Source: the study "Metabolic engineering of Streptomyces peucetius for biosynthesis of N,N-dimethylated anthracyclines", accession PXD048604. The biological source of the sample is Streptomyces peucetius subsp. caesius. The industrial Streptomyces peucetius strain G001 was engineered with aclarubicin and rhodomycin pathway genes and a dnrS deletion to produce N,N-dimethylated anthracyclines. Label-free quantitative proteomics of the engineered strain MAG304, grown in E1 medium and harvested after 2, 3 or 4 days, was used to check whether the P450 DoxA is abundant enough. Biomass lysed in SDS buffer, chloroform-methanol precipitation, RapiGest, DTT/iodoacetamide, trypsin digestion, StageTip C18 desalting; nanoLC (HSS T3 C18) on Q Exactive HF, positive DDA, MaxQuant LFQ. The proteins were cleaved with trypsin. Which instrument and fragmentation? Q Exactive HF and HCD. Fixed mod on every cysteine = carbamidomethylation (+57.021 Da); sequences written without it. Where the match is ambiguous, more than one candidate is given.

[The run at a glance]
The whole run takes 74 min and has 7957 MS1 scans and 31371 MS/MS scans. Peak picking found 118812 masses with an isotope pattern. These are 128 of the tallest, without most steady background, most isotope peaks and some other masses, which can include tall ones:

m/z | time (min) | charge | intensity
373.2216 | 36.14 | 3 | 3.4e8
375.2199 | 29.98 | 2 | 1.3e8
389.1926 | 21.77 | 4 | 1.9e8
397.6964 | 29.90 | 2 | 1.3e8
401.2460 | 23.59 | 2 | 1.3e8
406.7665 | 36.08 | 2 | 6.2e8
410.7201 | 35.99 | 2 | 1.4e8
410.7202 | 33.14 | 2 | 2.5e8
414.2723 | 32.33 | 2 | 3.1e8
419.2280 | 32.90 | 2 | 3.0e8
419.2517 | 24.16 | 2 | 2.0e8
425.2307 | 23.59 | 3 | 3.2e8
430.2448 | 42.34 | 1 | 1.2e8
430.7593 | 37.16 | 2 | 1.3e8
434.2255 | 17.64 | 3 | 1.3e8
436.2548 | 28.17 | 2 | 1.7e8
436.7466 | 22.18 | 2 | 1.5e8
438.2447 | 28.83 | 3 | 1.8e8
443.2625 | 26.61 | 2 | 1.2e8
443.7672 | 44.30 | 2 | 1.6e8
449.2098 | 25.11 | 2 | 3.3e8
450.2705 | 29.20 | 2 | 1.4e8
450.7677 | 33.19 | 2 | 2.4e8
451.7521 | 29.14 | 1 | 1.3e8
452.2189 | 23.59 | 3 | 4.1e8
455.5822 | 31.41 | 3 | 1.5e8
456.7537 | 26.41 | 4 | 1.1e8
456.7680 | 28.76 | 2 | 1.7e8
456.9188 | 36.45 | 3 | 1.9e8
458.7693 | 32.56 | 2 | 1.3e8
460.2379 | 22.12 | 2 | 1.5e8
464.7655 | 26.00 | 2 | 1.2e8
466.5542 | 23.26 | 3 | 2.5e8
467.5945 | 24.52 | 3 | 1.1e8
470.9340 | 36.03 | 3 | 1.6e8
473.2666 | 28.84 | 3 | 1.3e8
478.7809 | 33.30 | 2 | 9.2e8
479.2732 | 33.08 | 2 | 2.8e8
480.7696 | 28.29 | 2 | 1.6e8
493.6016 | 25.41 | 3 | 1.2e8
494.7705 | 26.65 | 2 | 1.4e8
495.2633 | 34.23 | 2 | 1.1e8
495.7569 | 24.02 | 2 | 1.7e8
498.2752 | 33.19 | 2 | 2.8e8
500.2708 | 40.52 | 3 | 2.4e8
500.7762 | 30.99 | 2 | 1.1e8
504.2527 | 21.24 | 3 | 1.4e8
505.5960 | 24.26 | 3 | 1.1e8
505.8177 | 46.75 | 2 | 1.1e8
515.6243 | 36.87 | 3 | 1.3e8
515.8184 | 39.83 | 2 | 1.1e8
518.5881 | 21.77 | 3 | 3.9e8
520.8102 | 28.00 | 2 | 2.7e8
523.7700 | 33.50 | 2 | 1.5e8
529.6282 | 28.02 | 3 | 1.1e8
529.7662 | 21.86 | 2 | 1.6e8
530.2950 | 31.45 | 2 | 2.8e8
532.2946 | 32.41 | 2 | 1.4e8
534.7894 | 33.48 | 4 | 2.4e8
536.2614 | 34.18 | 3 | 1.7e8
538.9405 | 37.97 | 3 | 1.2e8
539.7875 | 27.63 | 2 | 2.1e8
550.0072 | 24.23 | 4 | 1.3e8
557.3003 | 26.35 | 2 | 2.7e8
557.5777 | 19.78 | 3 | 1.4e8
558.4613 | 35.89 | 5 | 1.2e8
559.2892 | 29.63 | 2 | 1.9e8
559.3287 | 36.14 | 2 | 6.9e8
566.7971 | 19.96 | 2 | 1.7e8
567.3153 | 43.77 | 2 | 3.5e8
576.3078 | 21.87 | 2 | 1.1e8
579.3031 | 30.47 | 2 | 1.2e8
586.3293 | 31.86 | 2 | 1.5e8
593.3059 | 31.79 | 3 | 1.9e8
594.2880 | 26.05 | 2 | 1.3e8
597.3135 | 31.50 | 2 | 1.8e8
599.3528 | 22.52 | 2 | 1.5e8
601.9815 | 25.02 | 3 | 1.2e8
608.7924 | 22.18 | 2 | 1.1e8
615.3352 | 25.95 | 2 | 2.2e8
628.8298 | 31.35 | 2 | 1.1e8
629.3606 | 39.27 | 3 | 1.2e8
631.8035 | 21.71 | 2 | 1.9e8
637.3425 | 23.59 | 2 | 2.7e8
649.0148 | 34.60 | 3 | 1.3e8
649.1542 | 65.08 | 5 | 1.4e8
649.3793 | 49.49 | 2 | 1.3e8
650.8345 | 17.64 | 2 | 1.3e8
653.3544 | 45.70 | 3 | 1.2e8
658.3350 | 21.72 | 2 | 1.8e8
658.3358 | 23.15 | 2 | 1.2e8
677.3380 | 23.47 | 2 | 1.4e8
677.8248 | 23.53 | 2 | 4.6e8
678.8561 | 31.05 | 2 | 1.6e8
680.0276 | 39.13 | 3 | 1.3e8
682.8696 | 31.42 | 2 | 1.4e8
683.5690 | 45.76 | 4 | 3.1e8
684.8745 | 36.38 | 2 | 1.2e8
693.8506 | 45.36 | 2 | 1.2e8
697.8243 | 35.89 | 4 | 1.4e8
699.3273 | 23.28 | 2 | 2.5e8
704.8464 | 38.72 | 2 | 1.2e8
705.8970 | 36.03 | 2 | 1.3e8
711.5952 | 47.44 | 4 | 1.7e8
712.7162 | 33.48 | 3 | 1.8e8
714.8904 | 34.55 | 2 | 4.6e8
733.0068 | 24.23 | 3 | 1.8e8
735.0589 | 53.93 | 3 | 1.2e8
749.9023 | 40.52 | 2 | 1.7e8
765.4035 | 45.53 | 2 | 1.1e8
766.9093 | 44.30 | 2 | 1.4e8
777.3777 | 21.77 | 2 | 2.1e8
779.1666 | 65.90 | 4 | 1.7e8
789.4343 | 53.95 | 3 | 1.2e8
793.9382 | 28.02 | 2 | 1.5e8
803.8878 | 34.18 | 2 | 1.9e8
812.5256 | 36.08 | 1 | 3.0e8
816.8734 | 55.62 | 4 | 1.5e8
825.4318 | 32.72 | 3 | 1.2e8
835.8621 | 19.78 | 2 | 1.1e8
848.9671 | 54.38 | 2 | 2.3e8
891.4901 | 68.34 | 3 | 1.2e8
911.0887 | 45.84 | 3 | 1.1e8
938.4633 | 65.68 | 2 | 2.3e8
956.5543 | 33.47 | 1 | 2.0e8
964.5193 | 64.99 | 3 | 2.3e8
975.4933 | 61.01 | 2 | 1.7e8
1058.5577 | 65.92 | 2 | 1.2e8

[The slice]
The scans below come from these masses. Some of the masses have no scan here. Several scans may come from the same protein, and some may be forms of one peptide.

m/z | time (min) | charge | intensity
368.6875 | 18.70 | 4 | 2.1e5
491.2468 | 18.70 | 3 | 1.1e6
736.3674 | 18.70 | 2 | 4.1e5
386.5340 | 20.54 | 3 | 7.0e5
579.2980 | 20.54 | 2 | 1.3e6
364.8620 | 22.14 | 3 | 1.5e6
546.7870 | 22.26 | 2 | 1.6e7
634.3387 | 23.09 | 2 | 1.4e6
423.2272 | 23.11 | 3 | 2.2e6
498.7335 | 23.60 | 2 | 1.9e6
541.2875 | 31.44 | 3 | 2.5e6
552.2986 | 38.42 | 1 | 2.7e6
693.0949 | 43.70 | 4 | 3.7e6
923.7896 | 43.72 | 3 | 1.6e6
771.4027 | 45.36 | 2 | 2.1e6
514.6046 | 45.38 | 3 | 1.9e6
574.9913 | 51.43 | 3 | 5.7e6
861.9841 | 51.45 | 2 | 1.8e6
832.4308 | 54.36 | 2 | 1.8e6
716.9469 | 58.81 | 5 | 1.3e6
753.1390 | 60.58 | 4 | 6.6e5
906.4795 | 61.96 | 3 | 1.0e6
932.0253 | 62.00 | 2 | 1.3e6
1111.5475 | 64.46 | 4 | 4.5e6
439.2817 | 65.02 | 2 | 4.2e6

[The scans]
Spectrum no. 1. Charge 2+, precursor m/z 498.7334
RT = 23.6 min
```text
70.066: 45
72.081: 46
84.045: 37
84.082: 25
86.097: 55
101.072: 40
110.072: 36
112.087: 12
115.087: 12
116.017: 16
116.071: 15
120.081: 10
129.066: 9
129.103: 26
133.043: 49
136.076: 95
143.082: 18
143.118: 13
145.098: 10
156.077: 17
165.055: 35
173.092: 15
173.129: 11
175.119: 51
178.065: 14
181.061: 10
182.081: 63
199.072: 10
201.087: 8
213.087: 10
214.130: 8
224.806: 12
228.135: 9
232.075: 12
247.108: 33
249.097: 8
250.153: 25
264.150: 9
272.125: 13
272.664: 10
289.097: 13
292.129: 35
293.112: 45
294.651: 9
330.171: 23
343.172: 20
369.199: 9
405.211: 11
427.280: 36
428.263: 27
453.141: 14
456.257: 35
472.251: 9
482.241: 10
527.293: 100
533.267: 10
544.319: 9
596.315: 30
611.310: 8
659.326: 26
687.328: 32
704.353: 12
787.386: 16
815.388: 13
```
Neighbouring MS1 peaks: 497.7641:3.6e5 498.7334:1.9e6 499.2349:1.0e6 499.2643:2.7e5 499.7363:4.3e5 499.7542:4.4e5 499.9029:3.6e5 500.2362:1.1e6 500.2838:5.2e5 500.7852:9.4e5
Rank 1: GREIACQY (near certain, 99%)
Annotation:
| m/z | ion |
|---|---|
| 527.29 | b5 |
| 136.08 | imm(Y) |
| 182.08 | y1 |
| 86.10 | imm(L/I) |
| 133.04 | imm(C(cam)) |
| 293.11 | y2-NH3 |
| 101.07 | imm(Q) |
| 84.05 | imm(E-H2O) |
| 456.26 | b4 |
| 292.13 | y2-H2O |
| 687.33 | b6 |
| 428.26 | a4 |
| 659.33 | a6 |
| 343.17 | b3 |
| 787.39 | a7 |
| 453.14 | y3-NH3 |
| 815.39 | b7 |
| 112.09 | imm(R-NH3) |
| 264.15 | b5²⁺ |
| 214.13 | b2 |

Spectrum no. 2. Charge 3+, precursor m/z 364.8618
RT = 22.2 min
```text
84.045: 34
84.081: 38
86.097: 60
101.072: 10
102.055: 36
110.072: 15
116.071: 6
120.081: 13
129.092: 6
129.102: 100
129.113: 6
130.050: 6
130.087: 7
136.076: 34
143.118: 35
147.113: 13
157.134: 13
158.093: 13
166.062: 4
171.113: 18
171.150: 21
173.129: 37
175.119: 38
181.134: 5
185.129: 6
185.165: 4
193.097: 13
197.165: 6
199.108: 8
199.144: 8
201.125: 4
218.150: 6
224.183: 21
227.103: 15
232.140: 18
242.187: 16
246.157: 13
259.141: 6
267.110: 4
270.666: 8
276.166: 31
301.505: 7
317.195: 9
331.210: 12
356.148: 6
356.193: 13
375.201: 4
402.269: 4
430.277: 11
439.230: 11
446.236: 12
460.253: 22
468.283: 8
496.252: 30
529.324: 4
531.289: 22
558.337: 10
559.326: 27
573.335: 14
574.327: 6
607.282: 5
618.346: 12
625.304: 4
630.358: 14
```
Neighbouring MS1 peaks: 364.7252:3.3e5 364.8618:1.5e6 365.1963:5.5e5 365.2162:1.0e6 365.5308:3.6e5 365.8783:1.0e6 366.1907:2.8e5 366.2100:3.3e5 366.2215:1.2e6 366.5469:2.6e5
Rank 1: KLPEEGYTR (near certain, 99%)
From: Menaquinone biosynthesis decarboxylase (OGH68_21035, A0ABY6IAH6)
Annotation:
| m/z | ion |
|---|---|
| 86.10 | imm(L/I) |
| 84.08 | imm(K-NH3) |
| 175.12 | y1 |
| 102.06 | imm(E) |
| 84.05 | imm(E-H2O) |
| 136.08 | imm(Y) |
| 276.17 | y2 |
| 496.25 | y4 |
| 242.19 | b2 |
| 158.09 | y1-NH3 |
| 439.23 | y3 |
| 468.28 | b4 |
| 129.11 | imm(R) |
| 356.15 | int PEE |
| 259.14 | y2-NH3 |
| 607.28 | y5-H2O |

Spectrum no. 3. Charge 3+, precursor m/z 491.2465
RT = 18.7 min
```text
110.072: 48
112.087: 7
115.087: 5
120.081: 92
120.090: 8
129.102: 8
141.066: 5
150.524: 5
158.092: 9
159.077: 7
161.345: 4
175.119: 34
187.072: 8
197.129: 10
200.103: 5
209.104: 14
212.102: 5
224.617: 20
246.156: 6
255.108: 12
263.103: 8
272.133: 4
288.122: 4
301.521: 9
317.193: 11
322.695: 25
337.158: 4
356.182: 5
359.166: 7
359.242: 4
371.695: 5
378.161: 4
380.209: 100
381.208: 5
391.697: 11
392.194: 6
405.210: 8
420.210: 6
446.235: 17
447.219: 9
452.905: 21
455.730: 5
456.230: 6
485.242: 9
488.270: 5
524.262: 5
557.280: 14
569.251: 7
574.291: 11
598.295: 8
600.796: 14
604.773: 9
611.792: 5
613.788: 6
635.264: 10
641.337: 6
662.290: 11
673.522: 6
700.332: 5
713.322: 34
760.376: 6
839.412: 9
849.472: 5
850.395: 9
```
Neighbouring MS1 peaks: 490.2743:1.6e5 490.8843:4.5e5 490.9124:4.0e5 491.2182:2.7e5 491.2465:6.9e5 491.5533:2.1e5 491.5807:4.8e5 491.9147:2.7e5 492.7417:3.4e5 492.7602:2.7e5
Rank 1: DRSPAADDREIAR (near certain, 99%)
Annotation:
| m/z | ion |
|---|---|
| 380.21 | y6²⁺ |
| 713.32 | b7 |
| 175.12 | y1 |
| 322.70 | y5²⁺ |
| 452.91 | y12³⁺ |
| 557.28 | y10²⁺ |
| 600.80 | y11²⁺ |
| 255.11 | b2-NH3 |
| 485.24 | parent-H2O³⁺ |
| 158.09 | y1-NH3 |
| 598.30 | b6 |
| 112.09 | imm(R-NH3) |
| 359.17 | b3 |
| 246.16 | y2 |
| 613.79 | b11²⁺ |
| 371.70 | y6-NH3²⁺ |
| 272.13 | b2 |
| 359.24 | y3 |

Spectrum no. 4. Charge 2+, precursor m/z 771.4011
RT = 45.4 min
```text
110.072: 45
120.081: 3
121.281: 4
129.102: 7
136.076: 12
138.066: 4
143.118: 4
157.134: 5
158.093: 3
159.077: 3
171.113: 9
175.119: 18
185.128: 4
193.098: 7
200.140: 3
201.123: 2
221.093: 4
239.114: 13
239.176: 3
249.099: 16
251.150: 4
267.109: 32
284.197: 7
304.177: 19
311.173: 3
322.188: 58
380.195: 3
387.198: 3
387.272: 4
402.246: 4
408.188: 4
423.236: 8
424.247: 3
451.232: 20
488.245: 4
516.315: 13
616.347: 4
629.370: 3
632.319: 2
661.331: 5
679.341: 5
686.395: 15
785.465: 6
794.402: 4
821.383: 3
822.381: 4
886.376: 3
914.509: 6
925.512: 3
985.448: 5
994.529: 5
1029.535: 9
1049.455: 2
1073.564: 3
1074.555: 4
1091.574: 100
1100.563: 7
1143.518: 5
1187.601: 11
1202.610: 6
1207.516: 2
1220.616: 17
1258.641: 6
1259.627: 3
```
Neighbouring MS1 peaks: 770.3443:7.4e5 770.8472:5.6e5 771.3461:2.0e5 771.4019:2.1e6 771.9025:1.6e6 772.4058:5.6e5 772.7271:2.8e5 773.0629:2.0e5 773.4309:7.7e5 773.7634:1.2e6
Rank 1: ALHEPSLYDEVLR (near certain, 99%)
From: Tryptophan 2,3-dioxygenase (kynA, A0ABY6I8Y1)
Annotation:
| m/z | ion |
|---|---|
| 1091.57 | y9 |
| 322.19 | b3 |
| 110.07 | imm(H) |
| 267.11 | int HE |
| 451.23 | b4 |
| 304.18 | b3-H2O |
| 175.12 | y1 |
| 1220.62 | y10 |
| 249.10 | int HE-H2O |
| 516.32 | y4 |
| 239.11 | int HE-CO |
| 136.08 | imm(Y) |
| 423.24 | a4 |
| 1202.61 | y10-H2O |
| 157.13 | a2 |
| 679.34 | y11²⁺ |
| 994.53 | y8 |
| 185.13 | b2 |
| 1074.56 | y9-NH3 |
| 251.15 | int LH |
| 794.40 | y6 |
| 387.27 | y3 |
| 380.20 | int LHE |
| 1073.56 | y9-H2O |
| 158.09 | y1-NH3 |
| 201.12 | int SL |
Likely interfering peptide: VALASADEVGAAVAAAR, 2+, precursor 771.42. Ions: b2 171.11, b3 284.20, y7 629.37, y8 686.40, y9 785.47, y10 914.51, y11 1029.54, y12 1100.56, y13 1187.60, y14 1258.64

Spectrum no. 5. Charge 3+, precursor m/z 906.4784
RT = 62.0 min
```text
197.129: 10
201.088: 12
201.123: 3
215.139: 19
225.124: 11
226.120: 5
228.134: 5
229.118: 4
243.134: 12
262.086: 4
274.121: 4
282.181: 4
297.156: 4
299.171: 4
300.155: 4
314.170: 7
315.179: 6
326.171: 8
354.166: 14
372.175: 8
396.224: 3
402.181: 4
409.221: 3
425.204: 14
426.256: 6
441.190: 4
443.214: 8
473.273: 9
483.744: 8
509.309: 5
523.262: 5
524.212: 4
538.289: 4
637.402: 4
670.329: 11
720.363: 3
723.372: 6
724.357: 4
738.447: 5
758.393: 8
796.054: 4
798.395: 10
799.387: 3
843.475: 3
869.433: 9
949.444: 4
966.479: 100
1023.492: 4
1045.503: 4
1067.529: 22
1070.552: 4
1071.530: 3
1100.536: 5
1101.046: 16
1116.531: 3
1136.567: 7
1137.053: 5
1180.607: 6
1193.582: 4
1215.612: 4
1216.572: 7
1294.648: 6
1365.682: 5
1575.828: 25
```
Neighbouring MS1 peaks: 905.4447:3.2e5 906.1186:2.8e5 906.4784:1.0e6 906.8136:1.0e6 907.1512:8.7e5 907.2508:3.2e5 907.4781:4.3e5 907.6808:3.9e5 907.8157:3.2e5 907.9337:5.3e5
Rank 1: ELEALNASWKPIANLTPAQFNAYR (near certain, 99%)
From: Tryptophan 2,3-dioxygenase (kynA, A0ABY6I8Y1)
Annotation:
| m/z | ion |
|---|---|
| 966.48 | y8 |
| 1575.83 | y14 |
| 1067.53 | y9 |
| 215.14 | a2 |
| 425.20 | b4-H2O |
| 354.17 | b3-H2O |
| 201.09 | int EA |
| 243.13 | b2 |
| 225.12 | b2-H2O |
| 670.33 | b6 |
| 798.40 | y6 |
| 869.43 | y7 |
| 443.21 | b4 |
| 483.74 | y8²⁺ |
| 372.18 | b3 |
| 314.17 | int LEA |
| 723.37 | b7-H2O |
| 1180.61 | y10 |
| 1294.65 | y11 |
| 315.18 | int WK |
| 1365.68 | y12 |
| 523.26 | y4 |
| 509.31 | int PIANL |
| 228.13 | int LN |
| 299.17 | int ALN |
| 949.44 | y8-NH3 |
| 282.18 | int PIA |
| 274.12 | int SW |
| 297.16 | int PAQ |
| 538.29 | b5-H2O |
| 724.36 | b7-NH3 |
| 396.22 | int PIAN |
| 409.22 | y3 |
| 843.48 | y15-H2O²⁺ |

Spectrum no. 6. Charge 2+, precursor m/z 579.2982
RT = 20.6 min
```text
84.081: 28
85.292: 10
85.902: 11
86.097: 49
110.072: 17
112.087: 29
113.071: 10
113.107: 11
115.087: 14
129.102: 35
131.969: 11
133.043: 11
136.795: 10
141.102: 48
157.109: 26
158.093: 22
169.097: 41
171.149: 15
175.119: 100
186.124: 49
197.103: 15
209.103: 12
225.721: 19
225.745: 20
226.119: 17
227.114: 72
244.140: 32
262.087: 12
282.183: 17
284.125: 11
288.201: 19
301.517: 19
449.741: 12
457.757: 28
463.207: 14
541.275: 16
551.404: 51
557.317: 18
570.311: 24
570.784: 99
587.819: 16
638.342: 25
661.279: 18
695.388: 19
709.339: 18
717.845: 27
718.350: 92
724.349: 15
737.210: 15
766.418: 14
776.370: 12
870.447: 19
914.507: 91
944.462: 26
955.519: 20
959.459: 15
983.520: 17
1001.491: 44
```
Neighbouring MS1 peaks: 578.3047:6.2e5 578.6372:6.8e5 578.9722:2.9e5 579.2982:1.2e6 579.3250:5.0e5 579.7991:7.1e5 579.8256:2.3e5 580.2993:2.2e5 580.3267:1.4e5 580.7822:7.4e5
Rank 1: RGPAIAEACGR (near certain, 99%)
Annotation:
| m/z | ion |
|---|---|
| 175.12 | y1 |
| 570.78 | parent-NH3²⁺ |
| 86.10 | imm(L/I) |
| 1001.49 | y10 |
| 112.09 | imm(R-NH3) |
| 157.11 | y1-H2O |
| 944.46 | y9 |
| 158.09 | y1-NH3 |
| 695.39 | b7 |
| 226.12 | int GPA |
| 282.18 | int PAI |
| 197.10 | b2-NH3 |
| 766.42 | b8 |
| 463.21 | y4 |
| 776.37 | y7 |
| 133.04 | imm(C(cam)) |

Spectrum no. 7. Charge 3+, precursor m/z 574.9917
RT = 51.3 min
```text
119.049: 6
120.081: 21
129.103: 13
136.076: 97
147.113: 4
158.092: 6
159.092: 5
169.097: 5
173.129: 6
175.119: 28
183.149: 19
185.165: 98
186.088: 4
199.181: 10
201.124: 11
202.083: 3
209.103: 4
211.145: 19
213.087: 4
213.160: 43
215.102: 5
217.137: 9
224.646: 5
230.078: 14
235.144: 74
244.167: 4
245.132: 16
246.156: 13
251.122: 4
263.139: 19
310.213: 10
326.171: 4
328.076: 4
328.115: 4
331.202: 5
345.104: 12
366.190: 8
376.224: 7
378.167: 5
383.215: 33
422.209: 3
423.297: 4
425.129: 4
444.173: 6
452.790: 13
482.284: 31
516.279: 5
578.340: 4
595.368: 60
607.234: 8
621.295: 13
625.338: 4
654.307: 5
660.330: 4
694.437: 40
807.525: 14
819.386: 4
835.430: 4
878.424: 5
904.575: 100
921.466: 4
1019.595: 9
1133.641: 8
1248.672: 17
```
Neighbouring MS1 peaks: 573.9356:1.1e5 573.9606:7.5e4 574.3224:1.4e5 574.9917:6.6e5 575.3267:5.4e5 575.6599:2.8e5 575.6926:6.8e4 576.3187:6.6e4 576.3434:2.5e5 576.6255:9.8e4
Rank 1: IVYVDNDPLVLVHAR (near certain, 99%)
Annotation:
| m/z | ion |
|---|---|
| 904.58 | y8 |
| 185.17 | a2 |
| 136.08 | imm(Y) |
| 235.14 | int VY-CO |
| 595.37 | y5 |
| 213.16 | b2 |
| 694.44 | y6 |
| 383.22 | y3 |
| 482.28 | y4 |
| 175.12 | y1 |
| 183.15 | int PL-CO |
| 263.14 | int VY |
| 211.15 | int PL |
| 1248.67 | y11 |
| 230.08 | int DN |
| 807.53 | y7 |
| 452.79 | y8²⁺ |
| 246.16 | y2 |
| 345.10 | int DND |
| 310.21 | int PLV |
| 1019.60 | y9 |
| 1133.64 | y10 |
| 366.19 | y3-NH3 |
| 376.22 | b3 |
| 444.17 | int VDND |
| 158.09 | y1-NH3 |
| 215.10 | int VD |
| 378.17 | int YVD |
| 423.30 | int PLVL |
| 213.09 | int DP |
| 819.39 | b7 |
| 326.17 | int DPL |
| 209.10 | int HA |
| 578.34 | y5-NH3 |
| 202.08 | int DN-CO |

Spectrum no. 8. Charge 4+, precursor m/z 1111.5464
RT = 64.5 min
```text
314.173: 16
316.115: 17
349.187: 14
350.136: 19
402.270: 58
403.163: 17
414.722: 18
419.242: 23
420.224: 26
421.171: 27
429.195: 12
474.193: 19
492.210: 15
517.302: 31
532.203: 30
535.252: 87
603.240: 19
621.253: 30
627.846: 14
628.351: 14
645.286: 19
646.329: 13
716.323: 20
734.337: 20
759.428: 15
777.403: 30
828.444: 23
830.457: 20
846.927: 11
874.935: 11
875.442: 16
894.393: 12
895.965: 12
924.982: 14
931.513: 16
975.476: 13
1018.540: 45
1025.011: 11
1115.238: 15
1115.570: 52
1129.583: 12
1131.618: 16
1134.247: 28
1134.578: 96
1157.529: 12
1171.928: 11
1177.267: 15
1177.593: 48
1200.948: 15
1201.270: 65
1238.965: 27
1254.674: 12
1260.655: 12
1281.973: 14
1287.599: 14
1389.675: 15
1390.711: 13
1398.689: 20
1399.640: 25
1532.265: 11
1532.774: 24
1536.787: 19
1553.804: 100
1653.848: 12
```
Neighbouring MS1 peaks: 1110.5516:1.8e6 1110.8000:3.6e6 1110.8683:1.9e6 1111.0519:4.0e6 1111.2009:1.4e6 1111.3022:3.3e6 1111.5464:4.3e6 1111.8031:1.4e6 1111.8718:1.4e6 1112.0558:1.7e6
Rank 1: unknown
A peptide near this m/z would explain some peaks: YGKADPFDFVFHGGSGSTAEEISTALENGVVK, 3+, precursor 1110.54. Ions: b3 349.19, y4 402.27, b4 420.22, b5 535.25, b8 894.39, b11 1287.60

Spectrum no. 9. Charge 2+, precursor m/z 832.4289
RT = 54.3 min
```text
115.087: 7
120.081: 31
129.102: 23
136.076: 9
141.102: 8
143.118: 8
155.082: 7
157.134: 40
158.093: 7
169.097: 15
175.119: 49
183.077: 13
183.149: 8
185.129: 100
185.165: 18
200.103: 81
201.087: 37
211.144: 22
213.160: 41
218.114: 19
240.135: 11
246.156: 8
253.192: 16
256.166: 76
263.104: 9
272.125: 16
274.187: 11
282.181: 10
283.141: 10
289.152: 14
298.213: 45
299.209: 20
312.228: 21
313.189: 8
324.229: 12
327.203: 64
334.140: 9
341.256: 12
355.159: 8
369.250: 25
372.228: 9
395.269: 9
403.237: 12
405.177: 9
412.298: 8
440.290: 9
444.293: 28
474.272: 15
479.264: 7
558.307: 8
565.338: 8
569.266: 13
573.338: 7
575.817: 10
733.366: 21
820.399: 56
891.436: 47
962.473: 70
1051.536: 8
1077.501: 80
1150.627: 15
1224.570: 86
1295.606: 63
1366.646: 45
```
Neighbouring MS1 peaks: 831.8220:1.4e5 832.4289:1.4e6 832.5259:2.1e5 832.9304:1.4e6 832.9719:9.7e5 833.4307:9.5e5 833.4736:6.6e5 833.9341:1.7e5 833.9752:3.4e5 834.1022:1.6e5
Rank 1: LAIAAFDAASCEGLVR (near certain, 99%)
Annotation:
| m/z | ion |
|---|---|
| 185.13 | b2 |
| 1224.57 | y11 |
| 1077.50 | y10 |
| 256.17 | int AIA |
| 962.47 | y9 |
| 327.20 | int AIAA |
| 1295.61 | y12 |
| 820.40 | y7 |
| 175.12 | y1 |
| 891.44 | y8 |
| 298.21 | b3 |
| 1366.65 | y13 |
| 213.16 | int LV |
| 157.13 | a2 |
| 120.08 | imm(F) |
| 444.29 | y4 |
| 369.25 | b4 |
| 733.37 | y6 |
| 185.17 | int LV-CO |
| 403.24 | int IAAF |
| 341.26 | a4 |
| 274.19 | y2 |
| 405.18 | int AAFD |
| 440.29 | b5 |
| 334.14 | int AFD |
| 263.10 | int FD |
| 158.09 | y1-NH3 |
| 573.34 | y5 |

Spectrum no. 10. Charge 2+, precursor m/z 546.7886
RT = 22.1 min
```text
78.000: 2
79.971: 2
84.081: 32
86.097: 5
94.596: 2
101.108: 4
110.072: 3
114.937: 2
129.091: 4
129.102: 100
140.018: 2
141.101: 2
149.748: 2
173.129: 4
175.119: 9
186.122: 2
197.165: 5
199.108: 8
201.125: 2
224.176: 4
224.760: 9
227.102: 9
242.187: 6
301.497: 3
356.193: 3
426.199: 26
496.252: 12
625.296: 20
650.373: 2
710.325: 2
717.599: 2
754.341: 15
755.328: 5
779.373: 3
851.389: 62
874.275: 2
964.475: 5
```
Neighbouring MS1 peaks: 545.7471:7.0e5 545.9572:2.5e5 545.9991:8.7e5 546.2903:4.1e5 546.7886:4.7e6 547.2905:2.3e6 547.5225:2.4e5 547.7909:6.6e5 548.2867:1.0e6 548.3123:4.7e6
The same neutral mass as scan 2, at another charge and at about the same time. Recurring here: that scan's b2, y1 and y4.
Rank 1: KLPEEGYTR (near certain, 99%)
From: Menaquinone biosynthesis decarboxylase (OGH68_21035, A0ABY6IAH6)
Annotation:
| m/z | ion |
|---|---|
| 851.39 | y7 |
| 84.08 | imm(K-NH3) |
| 426.20 | y7²⁺ |
| 625.30 | y5 |
| 754.34 | y6 |
| 496.25 | y4 |
| 227.10 | int PE |
| 175.12 | y1 |
| 199.11 | int PE-CO |
| 242.19 | b2 |
| 964.48 | y8 |
| 86.10 | imm(L/I) |
| 224.18 | b2-H2O |
| 101.11 | a1 |

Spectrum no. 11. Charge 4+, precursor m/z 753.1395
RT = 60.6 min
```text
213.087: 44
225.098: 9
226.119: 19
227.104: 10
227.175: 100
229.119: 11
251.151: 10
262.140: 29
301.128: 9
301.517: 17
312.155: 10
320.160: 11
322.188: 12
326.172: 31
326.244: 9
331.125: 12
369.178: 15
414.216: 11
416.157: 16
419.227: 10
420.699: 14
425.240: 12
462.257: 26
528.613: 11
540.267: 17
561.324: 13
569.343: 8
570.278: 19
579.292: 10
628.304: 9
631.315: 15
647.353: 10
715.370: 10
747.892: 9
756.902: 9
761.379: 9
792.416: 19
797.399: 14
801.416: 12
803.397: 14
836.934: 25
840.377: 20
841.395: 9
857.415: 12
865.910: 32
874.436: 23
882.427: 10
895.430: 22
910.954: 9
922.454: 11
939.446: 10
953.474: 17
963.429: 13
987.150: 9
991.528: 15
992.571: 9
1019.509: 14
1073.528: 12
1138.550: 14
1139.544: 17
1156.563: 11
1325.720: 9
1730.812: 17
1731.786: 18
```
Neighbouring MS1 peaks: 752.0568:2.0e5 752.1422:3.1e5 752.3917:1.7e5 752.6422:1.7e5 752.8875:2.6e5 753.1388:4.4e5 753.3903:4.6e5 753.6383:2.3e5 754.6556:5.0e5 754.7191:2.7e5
Rank 1: IIVPDIVDYHLPESGGFHNCAIVSIDK isolated at M+1 (very likely, 90%)
From: Menaquinone biosynthesis decarboxylase (OGH68_21035, A0ABY6IAH6)
Annotation:
| m/z | ion |
|---|---|
| 227.18 | b2 |
| 865.91 | y16²⁺ |
| 326.17 | int PDI |
| 262.14 | y2 |
| 462.26 | y4 |
| 570.28 | y10-NH3²⁺ |
| 1139.54 | y10-NH3 |
| 1730.81 | y16 |
| 540.27 | int PDIVD |
| 416.16 | int DYH |
| 561.32 | y5 |
| 425.24 | int IVPD |
| 331.13 | int ESGG |
| 414.22 | int YHL |
| 922.45 | y17²⁺ |
| 312.16 | int VPD |
| 326.24 | b3 |

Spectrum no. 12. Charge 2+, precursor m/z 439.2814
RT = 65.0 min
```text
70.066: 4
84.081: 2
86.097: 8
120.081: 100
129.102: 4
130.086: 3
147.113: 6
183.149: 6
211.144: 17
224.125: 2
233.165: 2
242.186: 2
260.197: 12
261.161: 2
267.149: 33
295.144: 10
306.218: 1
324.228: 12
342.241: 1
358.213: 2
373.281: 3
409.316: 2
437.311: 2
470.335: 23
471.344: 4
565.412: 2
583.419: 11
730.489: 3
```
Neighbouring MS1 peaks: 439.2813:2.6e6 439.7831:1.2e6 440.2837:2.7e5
Rank 1: FFLPLLK (near certain, 99%)
From: Menaquinone biosynthesis decarboxylase (OGH68_21035, A0ABY6IAH6)
Annotation:
| m/z | ion |
|---|---|
| 120.08 | imm(F) |
| 267.15 | a2 |
| 470.34 | y4 |
| 211.14 | int LP |
| 324.23 | int LPL |
| 260.20 | y2 |
| 583.42 | y5 |
| 295.14 | b2 |
| 86.10 | imm(L/I) |
| 183.15 | int LP-CO |
| 147.11 | y1 |
| 129.10 | y1-H2O |
| 70.07 | imm(P) |
| 130.09 | y1-NH3 |
| 373.28 | y3 |
| 730.49 | y6 |
| 437.31 | int LPLL |
| 84.08 | imm(K-NH3) |
| 233.17 | int FL-CO |
| 242.19 | y2-H2O |
| 261.16 | int FL |
| 358.21 | int FLP |

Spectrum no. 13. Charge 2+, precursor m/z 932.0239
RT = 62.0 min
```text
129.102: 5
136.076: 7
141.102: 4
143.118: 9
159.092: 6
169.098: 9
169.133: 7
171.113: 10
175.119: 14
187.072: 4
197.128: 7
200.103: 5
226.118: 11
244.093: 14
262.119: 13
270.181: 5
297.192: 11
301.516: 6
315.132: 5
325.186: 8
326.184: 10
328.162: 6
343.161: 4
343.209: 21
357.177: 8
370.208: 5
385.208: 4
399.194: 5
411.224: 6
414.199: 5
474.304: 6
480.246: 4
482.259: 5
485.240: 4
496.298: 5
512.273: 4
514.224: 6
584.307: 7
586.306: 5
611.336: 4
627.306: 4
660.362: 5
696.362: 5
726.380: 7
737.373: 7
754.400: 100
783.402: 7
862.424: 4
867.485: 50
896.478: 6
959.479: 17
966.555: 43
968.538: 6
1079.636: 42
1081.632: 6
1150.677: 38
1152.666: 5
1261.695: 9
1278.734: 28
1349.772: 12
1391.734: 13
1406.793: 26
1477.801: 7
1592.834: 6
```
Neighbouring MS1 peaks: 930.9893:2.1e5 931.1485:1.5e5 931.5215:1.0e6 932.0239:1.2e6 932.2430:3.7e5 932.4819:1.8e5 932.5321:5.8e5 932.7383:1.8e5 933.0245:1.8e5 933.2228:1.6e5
Rank 1: GLVDAGAQALVIPAGWPAR isolated at M+1 (near certain, 99%)
Annotation:
| m/z | ion |
|---|---|
| 754.40 | y7 |
| 867.49 | y8 |
| 966.56 | y9 |
| 1079.64 | y10 |
| 1150.68 | y11 |
| 1278.73 | y12 |
| 1406.79 | y14 |
| 343.21 | y3 |
| 244.09 | int DAG |
| 175.12 | y1 |
| 1349.77 | y13 |
| 226.12 | int PAG |
| 171.11 | b2 |
| 326.18 | y3-NH3 |
| 143.12 | a2 |
| 1261.70 | y12-NH3 |
| 169.10 | int PA |
| 584.31 | b7 |
| 783.40 | b9 |
| 737.37 | y7-NH3 |
| 896.48 | b10 |
| 159.09 | imm(W) |
| 328.16 | int AGAQ |
| 200.10 | int AQ |
| 586.31 | y5 |
| 315.13 | int DAGA |
| 270.18 | b3 |
| 385.21 | b4 |
| 343.16 | int VDAG |
| 141.10 | int PA-CO |
| 187.07 | int DA |

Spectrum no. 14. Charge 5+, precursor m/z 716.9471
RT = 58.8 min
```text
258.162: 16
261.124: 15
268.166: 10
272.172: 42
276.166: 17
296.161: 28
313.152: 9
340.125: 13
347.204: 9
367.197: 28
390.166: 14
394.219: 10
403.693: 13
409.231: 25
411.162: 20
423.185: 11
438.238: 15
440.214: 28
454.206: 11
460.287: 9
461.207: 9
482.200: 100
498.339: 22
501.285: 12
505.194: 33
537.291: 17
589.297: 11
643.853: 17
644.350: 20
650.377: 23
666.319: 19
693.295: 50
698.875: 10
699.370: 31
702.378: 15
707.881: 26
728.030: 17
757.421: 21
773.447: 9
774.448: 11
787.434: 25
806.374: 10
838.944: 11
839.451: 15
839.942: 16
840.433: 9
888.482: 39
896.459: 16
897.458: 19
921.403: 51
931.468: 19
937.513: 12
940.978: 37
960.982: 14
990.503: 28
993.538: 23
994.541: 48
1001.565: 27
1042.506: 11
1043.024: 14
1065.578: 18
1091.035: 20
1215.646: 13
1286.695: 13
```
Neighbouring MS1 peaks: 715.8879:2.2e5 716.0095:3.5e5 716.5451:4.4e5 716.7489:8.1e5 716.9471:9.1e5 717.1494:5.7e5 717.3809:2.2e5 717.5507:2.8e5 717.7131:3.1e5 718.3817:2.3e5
Rank 1: SHDAAPNLDFAGTTPYEDYVQADVLTHLQHPR isolated at M+2 (near certain, 99%)
From: Tryptophan 2,3-dioxygenase (kynA, A0ABY6I8Y1)
Annotation:
| m/z | ion |
|---|---|
| 482.20 | b5 |
| 921.40 | b9 |
| 693.30 | b7 |
| 272.17 | y2 |
| 888.48 | y7 |
| 505.19 | int PYED |
| 699.37 | y12-NH3²⁺ |
| 440.21 | int PNLD |
| 1001.57 | y8 |
| 707.88 | y12²⁺ |
| 787.43 | y6 |
| 409.23 | y3 |
| 650.38 | y5 |
| 757.42 | y13²⁺ |
| 1091.04 | y18²⁺ |
| 411.16 | b4 |
| 644.35 | y11²⁺ isotope |
| 537.29 | y4 |
| 643.85 | y11²⁺ |
| 896.46 | y15²⁺ |
| 261.12 | int PY |
| 839.45 | y14²⁺ isotope |
| 960.98 | y16²⁺ |
| 390.17 | int PYE |
| 1286.70 | y11 |
| 340.13 | b3 |
| 1215.65 | y10 |
| 403.69 | b8²⁺ |
| 501.29 | y8²⁺ |
| 838.94 | y14²⁺ |
| 454.21 | a5 |
| 1042.51 | y17²⁺ |
| 394.22 | y6²⁺ |
| 806.37 | b8 |
| 698.88 | y12-H2O²⁺ |
| 461.21 | b9²⁺ |

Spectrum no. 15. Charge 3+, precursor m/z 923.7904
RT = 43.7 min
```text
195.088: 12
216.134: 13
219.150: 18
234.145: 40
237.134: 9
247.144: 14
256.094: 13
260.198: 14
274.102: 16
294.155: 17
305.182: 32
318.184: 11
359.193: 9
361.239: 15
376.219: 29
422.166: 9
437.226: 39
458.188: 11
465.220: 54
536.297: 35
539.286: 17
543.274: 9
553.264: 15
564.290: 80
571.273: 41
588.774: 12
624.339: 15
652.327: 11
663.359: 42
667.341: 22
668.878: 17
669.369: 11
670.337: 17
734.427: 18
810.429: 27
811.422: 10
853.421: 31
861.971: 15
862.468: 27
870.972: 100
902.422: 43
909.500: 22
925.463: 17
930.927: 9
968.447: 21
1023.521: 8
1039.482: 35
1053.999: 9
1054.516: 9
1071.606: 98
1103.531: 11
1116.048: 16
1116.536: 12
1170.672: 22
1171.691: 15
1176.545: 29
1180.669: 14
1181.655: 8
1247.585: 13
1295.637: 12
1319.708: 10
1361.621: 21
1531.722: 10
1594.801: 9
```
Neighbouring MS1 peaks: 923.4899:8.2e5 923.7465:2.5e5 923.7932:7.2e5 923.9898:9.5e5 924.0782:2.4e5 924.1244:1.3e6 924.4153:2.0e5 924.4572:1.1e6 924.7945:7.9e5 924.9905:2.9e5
Rank 1: AAQGHVVFVNSGAGLNAHADWGAYAASK (near certain, 99%)
Annotation:
| m/z | ion |
|---|---|
| 564.29 | b6 |
| 465.22 | b5 |
| 663.36 | b7 |
| 234.15 | y2 |
| 437.23 | a5 |
| 536.30 | a6 |
| 1039.48 | y10 |
| 305.18 | y3 |
| 853.42 | y8 |
| 376.22 | y4 |
| 1176.55 | y11 |
| 810.43 | b8 |
| 909.50 | b9 |
| 667.34 | y7 |
| 1361.62 | y13 |
| 968.45 | y9 |
| 219.15 | int VF-CO |
| 539.29 | y5 |
| 294.16 | int GHV |
| 1116.05 | b23²⁺ |
| 247.14 | int VF |
| 1247.59 | y12 |
| 216.13 | y2-H2O |
| 1295.64 | b14 |
| 588.77 | y11²⁺ |
| 195.09 | int GH |
| 1103.53 | y22²⁺ |
| 1531.72 | y15 |
| 359.19 | y4-NH3 |
| 930.93 | y19²⁺ |
| 237.13 | int HV |
| 1054.00 | y21²⁺ |
| 1023.52 | b10 |

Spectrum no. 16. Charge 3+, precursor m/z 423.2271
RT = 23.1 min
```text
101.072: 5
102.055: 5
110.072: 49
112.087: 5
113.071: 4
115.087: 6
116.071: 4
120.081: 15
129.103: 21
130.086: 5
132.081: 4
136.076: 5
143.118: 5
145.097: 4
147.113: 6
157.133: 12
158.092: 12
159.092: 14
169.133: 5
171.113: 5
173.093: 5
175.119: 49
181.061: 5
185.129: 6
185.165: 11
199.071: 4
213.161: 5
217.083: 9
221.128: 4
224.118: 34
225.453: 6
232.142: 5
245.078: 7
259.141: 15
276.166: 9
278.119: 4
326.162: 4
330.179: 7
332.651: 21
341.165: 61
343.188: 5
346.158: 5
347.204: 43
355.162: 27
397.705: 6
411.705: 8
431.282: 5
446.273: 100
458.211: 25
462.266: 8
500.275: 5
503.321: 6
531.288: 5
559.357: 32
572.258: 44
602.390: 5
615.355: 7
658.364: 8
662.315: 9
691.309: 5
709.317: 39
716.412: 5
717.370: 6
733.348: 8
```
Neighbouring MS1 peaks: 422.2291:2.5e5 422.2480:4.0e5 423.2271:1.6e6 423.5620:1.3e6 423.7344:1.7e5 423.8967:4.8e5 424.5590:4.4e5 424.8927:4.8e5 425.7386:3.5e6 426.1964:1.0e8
Rank 1: WRNDHLVATR (near certain, 99%)
From: Tryptophan 2,3-dioxygenase (kynA, A0ABY6I8Y1)
Annotation:
| m/z | ion |
|---|---|
| 446.27 | y4 |
| 110.07 | imm(H) |
| 175.12 | y1 |
| 572.26 | b4 |
| 347.20 | y3 |
| 709.32 | b5 |
| 559.36 | y5 |
| 355.16 | b5²⁺ |
| 259.14 | y2-NH3 |
| 159.09 | imm(W) |
| 158.09 | y1-NH3 |
| 185.17 | int LV-CO |
| 276.17 | y2 |
| 411.71 | b6²⁺ |
| 330.18 | y3-NH3 |
| 171.11 | int VA |
| 143.12 | int VA-CO |
| 213.16 | int LV |
| 112.09 | imm(R-NH3) |
| 346.16 | b5-H2O²⁺ |
| 691.31 | b5-H2O |
| 173.09 | int AT |
| 343.19 | b2 |
| 326.16 | b2-NH3 |
| 278.12 | b4-NH3²⁺ |
| 145.10 | int AT-CO |

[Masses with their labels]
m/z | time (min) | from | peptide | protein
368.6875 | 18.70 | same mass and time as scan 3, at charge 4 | DRSPAADDREIAR | -
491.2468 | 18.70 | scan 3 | DRSPAADDREIAR | -
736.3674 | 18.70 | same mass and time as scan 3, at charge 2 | DRSPAADDREIAR | -
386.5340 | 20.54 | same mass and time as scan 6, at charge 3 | RGPAIAEACGR | -
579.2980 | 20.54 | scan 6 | RGPAIAEACGR | -
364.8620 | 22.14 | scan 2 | KLPEEGYTR | Menaquinone biosynthesis decarboxylase (A0ABY6IAH6)
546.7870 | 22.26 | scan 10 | KLPEEGYTR | Menaquinone biosynthesis decarboxylase (A0ABY6IAH6)
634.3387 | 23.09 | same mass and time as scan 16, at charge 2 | WRNDHLVATR | kynA
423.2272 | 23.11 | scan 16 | WRNDHLVATR | kynA
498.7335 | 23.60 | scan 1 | GREIACQY | -
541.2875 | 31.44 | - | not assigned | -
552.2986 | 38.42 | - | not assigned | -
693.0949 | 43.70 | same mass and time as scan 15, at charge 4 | AAQGHVVFVNSGAGLNAHADWGAYAASK | -
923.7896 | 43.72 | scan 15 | AAQGHVVFVNSGAGLNAHADWGAYAASK | -
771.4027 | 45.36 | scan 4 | ALHEPSLYDEVLR | kynA
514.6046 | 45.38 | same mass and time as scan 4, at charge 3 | ALHEPSLYDEVLR | kynA
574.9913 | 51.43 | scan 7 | IVYVDNDPLVLVHAR | -
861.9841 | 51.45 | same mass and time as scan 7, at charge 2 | IVYVDNDPLVLVHAR | -
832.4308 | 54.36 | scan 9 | LAIAAFDAASCEGLVR | -
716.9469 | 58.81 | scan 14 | SHDAAPNLDFAGTTPYEDYVQADVLTHLQHPR isolated at M+2 | kynA
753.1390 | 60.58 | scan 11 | IIVPDIVDYHLPESGGFHNCAIVSIDK isolated at M+1 | Menaquinone biosynthesis decarboxylase (A0ABY6IAH6)
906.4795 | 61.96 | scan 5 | ELEALNASWKPIANLTPAQFNAYR | kynA
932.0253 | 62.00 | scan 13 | GLVDAGAQALVIPAGWPAR isolated at M+1 | -
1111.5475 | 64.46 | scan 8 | not assigned | -
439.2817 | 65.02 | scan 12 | FFLPLLK | Menaquinone biosynthesis decarboxylase (A0ABY6IAH6)

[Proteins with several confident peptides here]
- Scans 2, 10, 11 and 12: 3 peptides of Menaquinone biosynthesis decarboxylase (OGH68_21035, A0ABY6IAH6). These scans cover residues 331-364 and 448-456 of its 483 residues.
- Scans 4, 5, 14 and 16: 4 peptides of Tryptophan 2,3-dioxygenase (kynA, A0ABY6I8Y1). These scans cover residues 2-33, 85-108, 153-165 and 226-235 of its 272 residues.